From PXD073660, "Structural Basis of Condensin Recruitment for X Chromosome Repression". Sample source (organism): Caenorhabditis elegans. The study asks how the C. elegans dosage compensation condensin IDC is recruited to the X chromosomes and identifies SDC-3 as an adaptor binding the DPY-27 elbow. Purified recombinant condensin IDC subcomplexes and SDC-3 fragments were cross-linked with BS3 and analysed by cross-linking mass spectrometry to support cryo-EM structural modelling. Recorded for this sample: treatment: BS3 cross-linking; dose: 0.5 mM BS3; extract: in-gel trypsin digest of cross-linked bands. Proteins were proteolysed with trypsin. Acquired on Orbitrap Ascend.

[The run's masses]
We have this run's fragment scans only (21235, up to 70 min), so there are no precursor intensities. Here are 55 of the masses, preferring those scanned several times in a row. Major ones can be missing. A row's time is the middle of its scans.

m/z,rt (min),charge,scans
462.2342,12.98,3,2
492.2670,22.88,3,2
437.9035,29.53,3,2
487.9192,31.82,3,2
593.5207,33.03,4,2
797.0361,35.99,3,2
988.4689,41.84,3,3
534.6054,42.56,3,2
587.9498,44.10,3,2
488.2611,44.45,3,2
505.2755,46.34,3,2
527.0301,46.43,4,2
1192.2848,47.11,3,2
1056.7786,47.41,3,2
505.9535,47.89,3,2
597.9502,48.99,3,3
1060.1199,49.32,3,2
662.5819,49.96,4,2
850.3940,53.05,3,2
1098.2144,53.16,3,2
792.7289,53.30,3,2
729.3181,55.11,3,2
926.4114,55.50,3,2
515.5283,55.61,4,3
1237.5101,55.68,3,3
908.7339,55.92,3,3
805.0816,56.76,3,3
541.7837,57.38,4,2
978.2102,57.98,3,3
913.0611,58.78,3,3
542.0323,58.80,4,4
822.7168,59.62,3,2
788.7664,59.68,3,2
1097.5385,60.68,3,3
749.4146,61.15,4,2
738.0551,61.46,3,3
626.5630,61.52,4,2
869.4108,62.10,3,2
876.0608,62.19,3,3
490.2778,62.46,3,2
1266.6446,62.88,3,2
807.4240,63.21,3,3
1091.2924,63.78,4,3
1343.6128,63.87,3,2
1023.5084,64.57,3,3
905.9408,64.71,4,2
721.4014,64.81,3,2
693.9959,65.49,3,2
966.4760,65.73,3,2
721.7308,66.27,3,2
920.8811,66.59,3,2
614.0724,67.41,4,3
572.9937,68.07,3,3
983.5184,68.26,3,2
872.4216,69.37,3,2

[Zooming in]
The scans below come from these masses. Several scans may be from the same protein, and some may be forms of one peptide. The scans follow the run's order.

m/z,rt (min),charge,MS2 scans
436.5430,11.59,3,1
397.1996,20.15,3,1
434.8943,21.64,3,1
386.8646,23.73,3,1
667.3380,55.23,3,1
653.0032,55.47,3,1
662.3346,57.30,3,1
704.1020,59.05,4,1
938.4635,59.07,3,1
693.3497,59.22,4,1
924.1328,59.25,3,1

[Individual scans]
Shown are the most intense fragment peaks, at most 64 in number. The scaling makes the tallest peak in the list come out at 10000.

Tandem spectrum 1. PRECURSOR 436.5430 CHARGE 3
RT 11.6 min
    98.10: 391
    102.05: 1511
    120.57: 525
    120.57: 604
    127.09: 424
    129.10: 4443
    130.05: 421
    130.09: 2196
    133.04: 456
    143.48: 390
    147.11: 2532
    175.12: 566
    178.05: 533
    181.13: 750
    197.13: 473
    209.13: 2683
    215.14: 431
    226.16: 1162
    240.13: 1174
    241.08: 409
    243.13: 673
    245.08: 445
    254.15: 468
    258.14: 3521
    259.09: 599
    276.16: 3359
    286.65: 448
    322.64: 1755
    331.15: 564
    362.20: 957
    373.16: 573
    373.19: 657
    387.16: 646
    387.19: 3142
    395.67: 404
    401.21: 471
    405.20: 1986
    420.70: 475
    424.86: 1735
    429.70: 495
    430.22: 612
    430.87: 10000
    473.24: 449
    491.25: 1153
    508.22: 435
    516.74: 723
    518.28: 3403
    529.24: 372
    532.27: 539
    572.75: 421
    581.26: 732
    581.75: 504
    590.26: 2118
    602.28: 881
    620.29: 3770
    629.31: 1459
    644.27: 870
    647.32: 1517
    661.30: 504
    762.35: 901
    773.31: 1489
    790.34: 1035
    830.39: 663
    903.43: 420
Matched peaks:
102.05	immonium E
129.10	b2²⁺
130.09	y1-NH3
133.04	immonium C(cam)
147.11	y1
215.14	internal EL-CO
241.08	internal EE-H2O
243.13	internal EL
245.08	internal DE
258.14	y2-H2O
259.09	internal EE
276.16	y2
322.64	b5-NH3²⁺
331.15	b5²⁺
373.16	y6-NH3²⁺
387.16	b6-NH3²⁺
387.19	y3-H2O
395.67	b6²⁺
405.20	y3
430.87	prec-NH3³⁺
508.22	b8-NH3²⁺
516.74	b8²⁺
518.28	y4
529.24	b4-NH3
572.75	b9-NH3²⁺
581.26	b9²⁺
581.75	y9-NH3²⁺
590.26	y9²⁺
629.31	y5-H2O
644.27	b5-NH3
647.32	y5
661.30	b5
762.35	y6
773.31	b6-NH3
790.34	b6
903.43	b7
Peptide candidates: {"KKEC(+57.02)DELEEK": "99%"}

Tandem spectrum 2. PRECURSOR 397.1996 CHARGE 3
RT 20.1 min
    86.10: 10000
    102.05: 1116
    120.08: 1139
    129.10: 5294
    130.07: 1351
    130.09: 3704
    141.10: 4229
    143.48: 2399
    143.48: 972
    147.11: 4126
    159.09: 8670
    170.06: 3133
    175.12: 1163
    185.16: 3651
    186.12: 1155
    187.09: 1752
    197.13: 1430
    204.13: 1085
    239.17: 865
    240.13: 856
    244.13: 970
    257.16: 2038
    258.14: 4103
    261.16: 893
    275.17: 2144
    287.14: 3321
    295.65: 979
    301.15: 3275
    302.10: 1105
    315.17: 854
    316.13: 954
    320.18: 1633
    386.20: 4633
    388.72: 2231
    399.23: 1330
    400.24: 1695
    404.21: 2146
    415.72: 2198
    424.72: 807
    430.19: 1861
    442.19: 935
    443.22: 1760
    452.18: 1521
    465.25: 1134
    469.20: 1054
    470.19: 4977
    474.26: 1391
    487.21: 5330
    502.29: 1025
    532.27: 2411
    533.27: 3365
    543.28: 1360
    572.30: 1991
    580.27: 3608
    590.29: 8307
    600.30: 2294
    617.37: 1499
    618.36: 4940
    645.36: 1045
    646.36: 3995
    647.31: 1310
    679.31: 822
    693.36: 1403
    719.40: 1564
Matched peaks:
86.10	immonium L/I
102.05	immonium E
129.10	y1-H2O
130.09	y1-NH3
147.11	y1
159.09	immonium W
186.12	b1
257.16	y2-H2O
258.14	y2-NH3
275.17	y2
287.14	y4-NH3²⁺
295.65	y4²⁺
301.15	b2
302.10	internal DEG
316.13	internal WE
386.20	y3-H2O
404.21	y3
430.19	b3
469.20	b4-H2O
470.19	b4-NH3
487.21	b4
572.30	a5
590.29	y4
600.30	b5
Peptide candidates: {"(+57.02)-KDEGIWEQK": "55%", "K(+57.02)DEGIWEQK": "30%", "something unlisted": "15%"}

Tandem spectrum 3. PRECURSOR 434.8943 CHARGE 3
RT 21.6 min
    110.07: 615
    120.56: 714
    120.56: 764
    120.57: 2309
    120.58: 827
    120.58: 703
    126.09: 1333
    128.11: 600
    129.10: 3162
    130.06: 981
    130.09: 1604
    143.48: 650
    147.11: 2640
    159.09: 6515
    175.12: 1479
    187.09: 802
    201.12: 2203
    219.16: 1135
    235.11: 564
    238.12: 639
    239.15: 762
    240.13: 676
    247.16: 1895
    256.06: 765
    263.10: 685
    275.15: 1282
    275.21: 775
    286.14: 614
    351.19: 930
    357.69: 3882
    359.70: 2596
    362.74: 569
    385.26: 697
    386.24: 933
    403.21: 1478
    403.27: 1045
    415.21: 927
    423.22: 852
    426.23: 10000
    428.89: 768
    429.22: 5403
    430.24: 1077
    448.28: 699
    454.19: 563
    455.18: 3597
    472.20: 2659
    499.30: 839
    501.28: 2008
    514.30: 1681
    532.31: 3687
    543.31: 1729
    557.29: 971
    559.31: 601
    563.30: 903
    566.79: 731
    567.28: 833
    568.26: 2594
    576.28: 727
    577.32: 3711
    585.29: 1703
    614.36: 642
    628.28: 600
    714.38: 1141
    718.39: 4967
Matched peaks:
129.10	y1-H2O
130.09	y1-NH3
147.11	y1
159.09	immonium W
275.21	y2
286.14	b2
351.19	y5-NH3²⁺
359.70	y5²⁺
385.26	y3-H2O
386.24	y3-NH3
403.27	y3
428.89	prec-H2O³⁺
429.22	prec-NH3³⁺
454.19	b4-H2O
455.18	b4-NH3
472.20	b4
514.30	y4-H2O
532.31	y4
557.29	a5
566.79	y9²⁺
567.28	b5-H2O
568.26	b5-NH3
585.29	b5
718.39	y5
Peptide candidates: {"(+42.01)-KDEGIWEQKK": "85%", "K(+42.01)DEGIWEQKK": "5%"}

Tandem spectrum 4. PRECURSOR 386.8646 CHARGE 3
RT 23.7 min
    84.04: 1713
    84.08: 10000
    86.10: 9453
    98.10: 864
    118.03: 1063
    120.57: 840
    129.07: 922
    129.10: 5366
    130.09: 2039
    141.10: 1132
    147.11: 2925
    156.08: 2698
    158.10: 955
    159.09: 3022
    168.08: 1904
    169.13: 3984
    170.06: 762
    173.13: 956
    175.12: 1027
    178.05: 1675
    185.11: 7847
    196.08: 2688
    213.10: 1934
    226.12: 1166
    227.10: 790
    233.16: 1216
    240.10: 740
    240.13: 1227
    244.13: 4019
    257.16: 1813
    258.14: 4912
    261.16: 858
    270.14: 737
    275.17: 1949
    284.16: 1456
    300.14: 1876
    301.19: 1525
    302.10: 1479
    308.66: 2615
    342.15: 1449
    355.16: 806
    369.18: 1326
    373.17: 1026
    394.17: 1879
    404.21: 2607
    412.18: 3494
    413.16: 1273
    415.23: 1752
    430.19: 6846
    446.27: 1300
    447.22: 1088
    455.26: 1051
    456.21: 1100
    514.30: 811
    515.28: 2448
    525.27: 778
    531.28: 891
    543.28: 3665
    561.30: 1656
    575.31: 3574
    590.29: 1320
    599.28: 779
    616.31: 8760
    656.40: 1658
Matched peaks: no assignments
Peptide candidates: unknown

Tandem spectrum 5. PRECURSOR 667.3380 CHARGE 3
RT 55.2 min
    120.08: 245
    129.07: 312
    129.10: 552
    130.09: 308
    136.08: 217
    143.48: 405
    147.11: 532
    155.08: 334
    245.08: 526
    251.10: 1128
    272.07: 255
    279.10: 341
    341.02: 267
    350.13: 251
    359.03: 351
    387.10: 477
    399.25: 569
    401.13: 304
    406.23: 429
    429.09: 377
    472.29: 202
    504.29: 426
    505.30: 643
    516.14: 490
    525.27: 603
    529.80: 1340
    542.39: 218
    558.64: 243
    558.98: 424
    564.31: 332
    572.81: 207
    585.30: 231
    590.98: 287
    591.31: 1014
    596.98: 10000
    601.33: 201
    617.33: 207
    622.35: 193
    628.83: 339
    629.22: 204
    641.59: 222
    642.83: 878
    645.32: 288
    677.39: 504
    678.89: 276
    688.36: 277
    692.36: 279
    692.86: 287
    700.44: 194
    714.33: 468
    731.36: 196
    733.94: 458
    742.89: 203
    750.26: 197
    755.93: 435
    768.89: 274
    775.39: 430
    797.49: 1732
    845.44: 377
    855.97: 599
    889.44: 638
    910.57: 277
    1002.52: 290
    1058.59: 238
Matched peaks:
129.10	y1-H2O
130.09	y1-NH3
147.11	y1
272.07	b2-H2O
387.10	b3-H2O
399.25	y8²⁺
516.14	b4-H2O
629.22	b5-H2O
677.39	y12²⁺
700.44	y7
733.94	y13²⁺
797.49	y8
855.97	y15²⁺
910.57	y9
Peptide candidates: {"EC(+57.02)DELEEK(+57.02)LPNAIAALK": "25%", "EC(+57.02)DELEE(+57.02)KLPNAIAALK": "10%", "EC(+57.02)DELE(+57.02)EKLPNAIAALK": "10%", "something unlisted": "55%"}

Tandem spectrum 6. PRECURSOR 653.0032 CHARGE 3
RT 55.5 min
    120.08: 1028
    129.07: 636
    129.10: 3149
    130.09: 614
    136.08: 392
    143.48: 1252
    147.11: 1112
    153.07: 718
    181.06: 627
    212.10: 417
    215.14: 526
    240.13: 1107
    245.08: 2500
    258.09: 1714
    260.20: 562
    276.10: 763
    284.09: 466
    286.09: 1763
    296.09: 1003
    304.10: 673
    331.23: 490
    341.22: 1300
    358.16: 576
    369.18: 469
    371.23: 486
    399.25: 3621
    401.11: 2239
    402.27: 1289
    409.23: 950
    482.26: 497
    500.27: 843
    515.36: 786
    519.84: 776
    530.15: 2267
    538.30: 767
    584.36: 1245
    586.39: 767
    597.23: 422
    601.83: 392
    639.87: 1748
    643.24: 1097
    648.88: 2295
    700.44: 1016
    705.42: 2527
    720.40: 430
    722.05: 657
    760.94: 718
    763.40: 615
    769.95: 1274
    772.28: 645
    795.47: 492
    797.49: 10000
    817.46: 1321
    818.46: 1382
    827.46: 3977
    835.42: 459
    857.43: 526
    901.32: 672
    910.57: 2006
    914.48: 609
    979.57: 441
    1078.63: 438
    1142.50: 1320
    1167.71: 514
Matched peaks:
129.10	y1-H2O
130.09	y1-NH3
147.11	y1
212.10	internal PN
245.08	internal DE
260.20	y2
276.10	a2
286.09	b2-H2O
304.10	b2
331.23	y3
358.16	internal DEL
371.23	internal EKL
399.25	y8²⁺
401.11	b3-H2O
402.27	y4
500.27	internal LEEK
515.36	y5
519.84	y10²⁺
530.15	b4-H2O
538.30	internal PNAIAA
584.36	y11²⁺
586.39	y6
639.87	y12-H2O²⁺
643.24	b5-H2O
648.88	y12²⁺
700.44	y7
705.42	y13²⁺
760.94	y14-H2O²⁺
769.95	y14²⁺
772.28	b6-H2O
797.49	y8
827.46	y15²⁺
901.32	b7-H2O
910.57	y9
914.48	y16²⁺
1142.50	b9-H2O
1167.71	y11
Peptide candidates: {"EC(+71.04)DELEEKLPNAIAALK": "90%"}

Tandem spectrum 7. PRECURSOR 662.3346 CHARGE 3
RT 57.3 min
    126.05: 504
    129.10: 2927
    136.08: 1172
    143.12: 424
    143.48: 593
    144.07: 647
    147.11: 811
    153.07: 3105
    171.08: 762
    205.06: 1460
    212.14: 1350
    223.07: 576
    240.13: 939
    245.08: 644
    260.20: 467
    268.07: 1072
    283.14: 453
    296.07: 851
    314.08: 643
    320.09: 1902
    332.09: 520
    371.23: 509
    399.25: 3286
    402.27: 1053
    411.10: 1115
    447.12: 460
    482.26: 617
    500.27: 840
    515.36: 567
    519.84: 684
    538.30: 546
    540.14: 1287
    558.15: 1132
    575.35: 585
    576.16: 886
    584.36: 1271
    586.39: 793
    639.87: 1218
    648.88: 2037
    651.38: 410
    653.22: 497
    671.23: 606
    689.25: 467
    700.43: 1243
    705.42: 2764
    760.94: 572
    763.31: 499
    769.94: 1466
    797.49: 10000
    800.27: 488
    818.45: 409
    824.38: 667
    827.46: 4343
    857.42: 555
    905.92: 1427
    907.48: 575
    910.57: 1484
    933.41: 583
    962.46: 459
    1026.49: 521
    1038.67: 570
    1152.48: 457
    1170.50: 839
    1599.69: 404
Against scan 6, the neutral mass is about 27.99 Da heavier. Recurring here: scan 6's y8²⁺, y9, y10²⁺, y11²⁺, y12²⁺, y13²⁺, y14²⁺ and y15²⁺. Shifted by that mass: that scan's b2 to 332.09.
Matched peaks:
129.10	y1-H2O
144.07	a1
147.11	y1
245.08	internal DE
260.20	y2
283.14	internal PNA
314.08	b2-H2O
332.09	b2
371.23	internal EKL
399.25	y8²⁺
402.27	y4
447.12	b3
500.27	internal LEEK
515.36	y5
519.84	y10²⁺
538.30	internal PNAIAA
558.15	b4-H2O
575.35	y11-H2O²⁺
576.16	b4
584.36	y11²⁺
586.39	y6
639.87	y12-H2O²⁺
648.88	y12²⁺
671.23	b5-H2O
689.25	b5
700.43	y7
705.42	y13²⁺
760.94	y14-H2O²⁺
769.94	y14²⁺
797.49	y8
800.27	b6-H2O
818.45	y15-H2O²⁺
827.46	y15²⁺
907.48	y16²⁺
910.57	y9
1038.67	y10
1170.50	b9-H2O
Peptide candidates: {"(+42.01)-EC(+57.02)DELEEKLPNAIAALK": "85%", "something unlisted": "15%"}

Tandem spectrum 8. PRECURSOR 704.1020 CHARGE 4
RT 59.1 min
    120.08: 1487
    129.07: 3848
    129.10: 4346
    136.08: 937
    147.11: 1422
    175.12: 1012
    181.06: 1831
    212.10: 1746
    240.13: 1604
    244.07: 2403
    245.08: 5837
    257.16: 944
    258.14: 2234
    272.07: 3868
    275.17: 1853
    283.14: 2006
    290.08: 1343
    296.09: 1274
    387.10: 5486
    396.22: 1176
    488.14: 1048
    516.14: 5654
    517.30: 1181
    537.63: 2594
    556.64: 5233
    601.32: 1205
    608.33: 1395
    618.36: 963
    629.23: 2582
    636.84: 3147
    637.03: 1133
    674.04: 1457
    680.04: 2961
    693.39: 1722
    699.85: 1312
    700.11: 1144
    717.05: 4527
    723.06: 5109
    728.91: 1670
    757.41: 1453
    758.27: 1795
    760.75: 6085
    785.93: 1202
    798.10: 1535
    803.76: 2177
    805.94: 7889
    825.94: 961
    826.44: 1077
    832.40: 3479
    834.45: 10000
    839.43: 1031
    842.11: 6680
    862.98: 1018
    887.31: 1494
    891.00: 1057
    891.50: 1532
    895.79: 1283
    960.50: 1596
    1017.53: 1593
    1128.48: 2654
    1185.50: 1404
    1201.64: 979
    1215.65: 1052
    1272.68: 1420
Matched peaks:
129.10	y1-H2O
147.11	y1
212.10	internal PN
245.08	internal DE
257.16	y2-H2O
258.14	y2-NH3
272.07	b2-H2O
275.17	y2
283.14	internal PNA
290.08	b2
387.10	b3-H2O
396.22	internal LPNA
516.14	b4-H2O
517.30	y4
556.64	y15³⁺
601.32	y10²⁺
629.23	b5-H2O
636.84	y11²⁺
637.03	y17³⁺
680.04	y18³⁺
693.39	y12²⁺
699.85	prec-NH3⁴⁺
723.06	y19³⁺
728.91	y13²⁺
758.27	b6-H2O
760.75	y20³⁺
785.93	y14²⁺
803.76	y21³⁺
825.94	y15-NH3²⁺
826.44	y15-NH3²⁺ iso1
832.40	y7
834.45	y15²⁺
842.11	y22³⁺
887.31	b7-H2O
891.00	y16²⁺
891.50	y16²⁺ iso1
1017.53	y8
1128.48	b9-H2O
1201.64	y10
1272.68	y11
Peptide candidates: {"EC(+57.02)DELEEKLPNAIAALK(+57.02)DAELEQK": "70%", "something unlisted": "30%"}

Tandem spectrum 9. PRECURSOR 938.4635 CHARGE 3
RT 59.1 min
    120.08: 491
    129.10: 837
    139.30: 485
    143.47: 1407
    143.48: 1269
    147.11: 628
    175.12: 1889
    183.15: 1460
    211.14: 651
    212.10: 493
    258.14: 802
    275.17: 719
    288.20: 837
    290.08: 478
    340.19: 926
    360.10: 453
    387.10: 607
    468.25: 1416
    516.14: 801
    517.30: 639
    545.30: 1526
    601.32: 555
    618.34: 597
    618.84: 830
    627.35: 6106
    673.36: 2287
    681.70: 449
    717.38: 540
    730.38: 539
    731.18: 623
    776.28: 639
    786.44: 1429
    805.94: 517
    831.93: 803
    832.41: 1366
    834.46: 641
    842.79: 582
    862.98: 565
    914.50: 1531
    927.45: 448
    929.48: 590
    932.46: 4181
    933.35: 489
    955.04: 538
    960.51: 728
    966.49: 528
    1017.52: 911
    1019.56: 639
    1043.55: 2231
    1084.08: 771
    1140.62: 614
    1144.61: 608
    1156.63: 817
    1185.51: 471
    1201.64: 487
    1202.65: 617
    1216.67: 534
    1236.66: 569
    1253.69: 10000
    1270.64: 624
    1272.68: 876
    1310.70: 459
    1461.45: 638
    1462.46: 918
Matched peaks:
129.10	y1-H2O
147.11	y1
258.14	y2-NH3
275.17	y2
290.08	b2
387.10	b3-H2O
516.14	b4-H2O
517.30	y4
601.32	y10²⁺
717.38	y6
776.28	b6
834.46	y15²⁺
932.46	prec-H2O³⁺
955.04	y17²⁺
1017.52	y8
1019.56	y18²⁺
1084.08	y19²⁺
1140.62	y20²⁺
1201.64	y10
1202.65	y10 iso1
1272.68	y11
Peptide candidates: {"EC(+57.02)DELEEKLPNAIAALK(+57.02)DAELEQK": "65%", "something unlisted": "35%"}

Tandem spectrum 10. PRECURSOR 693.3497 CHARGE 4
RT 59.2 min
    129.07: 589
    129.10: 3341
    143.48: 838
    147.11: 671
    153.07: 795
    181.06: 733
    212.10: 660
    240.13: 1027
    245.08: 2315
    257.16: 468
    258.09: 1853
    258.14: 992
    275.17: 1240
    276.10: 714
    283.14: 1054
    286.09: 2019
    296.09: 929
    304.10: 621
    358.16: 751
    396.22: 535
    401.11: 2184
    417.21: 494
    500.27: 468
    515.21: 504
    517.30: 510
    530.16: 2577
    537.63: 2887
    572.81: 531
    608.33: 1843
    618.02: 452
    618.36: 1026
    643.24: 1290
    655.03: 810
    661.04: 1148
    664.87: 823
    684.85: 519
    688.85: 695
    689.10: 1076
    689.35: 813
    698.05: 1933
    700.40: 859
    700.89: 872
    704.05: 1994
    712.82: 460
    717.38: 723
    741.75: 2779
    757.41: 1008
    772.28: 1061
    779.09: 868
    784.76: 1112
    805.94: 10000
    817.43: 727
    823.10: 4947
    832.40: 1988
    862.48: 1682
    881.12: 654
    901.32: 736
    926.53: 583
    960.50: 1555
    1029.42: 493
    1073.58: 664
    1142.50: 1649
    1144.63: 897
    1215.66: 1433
Against scan 6, the neutral mass is about 813.38 Da heavier. The peaks in common include that scan's b2 and y1. Shifted by that mass, divided by the ion's charge: scan 6's y2 to 1073.58 (y9 here), y3 to 1144.63 (y10 here), y4 to 1215.66 (y11 here), y8²⁺ to 805.94 (y15²⁺ here), y10²⁺ to 926.53 (y17²⁺ here).
Matched peaks:
129.10	y1-H2O
147.11	y1
212.10	internal PN
245.08	internal DE
257.16	y2-H2O
258.14	y2-NH3
275.17	y2
276.10	a2
283.14	internal PNA
286.09	b2-H2O
304.10	b2
358.16	internal DEL
396.22	internal LPNA
401.11	b3-H2O
500.27	y4-NH3
515.21	b8-H2O²⁺
517.30	y4
530.16	b4-H2O
537.63	y15³⁺
572.81	y10²⁺
608.33	y11²⁺
618.02	y17³⁺
643.24	b5-H2O
661.04	y18³⁺
664.87	y12²⁺
688.85	prec-H2O⁴⁺
689.10	prec-NH3⁴⁺
689.35	prec-NH3⁴⁺ iso1
700.40	y13²⁺
700.89	y13²⁺ iso1
704.05	y19³⁺
712.82	b12-H2O²⁺
717.38	y6
741.75	y20³⁺
757.41	y14²⁺
772.28	b6-H2O
784.76	y21³⁺
805.94	y15²⁺
823.10	y22³⁺
832.40	y7
862.48	y16²⁺
901.32	b7-H2O
926.53	y17²⁺
960.50	y8
1029.42	b8-H2O
1073.58	y9
1142.50	b9-H2O
1144.63	y10
1215.66	y11
Peptide candidates: {"E(+14.02)C(+57.02)DELEEKLPNAIAALKDAELEQK": "90%"}

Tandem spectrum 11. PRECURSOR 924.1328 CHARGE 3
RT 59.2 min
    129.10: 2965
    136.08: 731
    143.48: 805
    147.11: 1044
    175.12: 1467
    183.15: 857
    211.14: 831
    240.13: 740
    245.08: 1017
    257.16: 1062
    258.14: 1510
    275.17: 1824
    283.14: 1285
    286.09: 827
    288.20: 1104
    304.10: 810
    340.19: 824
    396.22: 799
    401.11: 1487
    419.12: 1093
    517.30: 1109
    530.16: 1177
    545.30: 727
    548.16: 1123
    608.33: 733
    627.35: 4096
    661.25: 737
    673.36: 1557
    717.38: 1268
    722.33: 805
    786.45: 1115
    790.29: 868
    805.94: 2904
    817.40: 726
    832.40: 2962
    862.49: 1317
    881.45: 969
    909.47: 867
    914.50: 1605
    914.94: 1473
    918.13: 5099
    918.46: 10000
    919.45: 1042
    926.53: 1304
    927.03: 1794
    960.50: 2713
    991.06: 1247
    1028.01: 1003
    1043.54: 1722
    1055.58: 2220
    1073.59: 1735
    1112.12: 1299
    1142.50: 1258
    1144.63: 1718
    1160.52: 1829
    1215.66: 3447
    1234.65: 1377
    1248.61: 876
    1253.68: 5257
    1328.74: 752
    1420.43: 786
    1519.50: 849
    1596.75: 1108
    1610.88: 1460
Same neutral mass as scan 10, at another charge and at about the same time. Recurring here: scan 10's y8, y9, y10, y11, y11²⁺, y15²⁺, y16²⁺ and y17²⁺.
Matched peaks:
129.10	y1-H2O
147.11	y1
183.15	internal LP-CO
211.14	internal LP
245.08	internal DE
257.16	y2-H2O
258.14	y2-NH3
275.17	y2
283.14	internal PNA
286.09	b2-H2O
304.10	b2
396.22	internal LPNA
401.11	b3-H2O
419.12	b3
517.30	y4
530.16	b4-H2O
548.16	b4
608.33	y11²⁺
661.25	b5
717.38	y6
790.29	b6
805.94	y15²⁺
832.40	y7
862.49	y16²⁺
918.13	prec-H2O³⁺
918.46	prec-NH3³⁺
926.53	y17²⁺
927.03	y17²⁺ iso1
960.50	y8
991.06	y18²⁺
1055.58	y19²⁺
1073.59	y9
1112.12	y20²⁺
1142.50	b9-H2O
1144.63	y10
1160.52	b9
1215.66	y11
1248.61	b22²⁺
1328.74	y12
1610.88	y15
Peptide candidates: {"E(+14.02)C(+57.02)DELEEKLPNAIAALKDAELEQK": "90%"}

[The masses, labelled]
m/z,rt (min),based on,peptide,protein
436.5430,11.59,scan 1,KKEC(+57.02)DELEEK,mix-1
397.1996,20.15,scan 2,(+57.02)-KDEGIWEQK (site uncertain),mix-1
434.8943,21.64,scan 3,(+42.01)-KDEGIWEQKK (site uncertain),mix-1
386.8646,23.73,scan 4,unknown,-
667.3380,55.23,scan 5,EC(+57.02)DELEEK(+57.02)LPNAIAALK (only a guess),"mix-1, if the peptide is right"
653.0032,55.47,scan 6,EC(+71.04)DELEEKLPNAIAALK,mix-1
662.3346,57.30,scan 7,(+42.01)-EC(+57.02)DELEEKLPNAIAALK,mix-1
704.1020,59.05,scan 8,EC(+57.02)DELEEKLPNAIAALK(+57.02)DAELEQK (uncertain),"mix-1, if the peptide is right"
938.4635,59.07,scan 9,EC(+57.02)DELEEKLPNAIAALK(+57.02)DAELEQK (uncertain),"mix-1, if the peptide is right"
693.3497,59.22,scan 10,E(+14.02)C(+57.02)DELEEKLPNAIAALKDAELEQK,mix-1
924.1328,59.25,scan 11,E(+14.02)C(+57.02)DELEEKLPNAIAALKDAELEQK,mix-1

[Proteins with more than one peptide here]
- Scans 1, 2, 3, 6, 7, 10 and 11: 5 peptides of Mitotic chromosome and X-chromosome-associated protein mix-1 (mix-1, Q09591). These scans cover residues 850-884 of its 1244 residues. Scans 5, 8 and 9 may belong here too.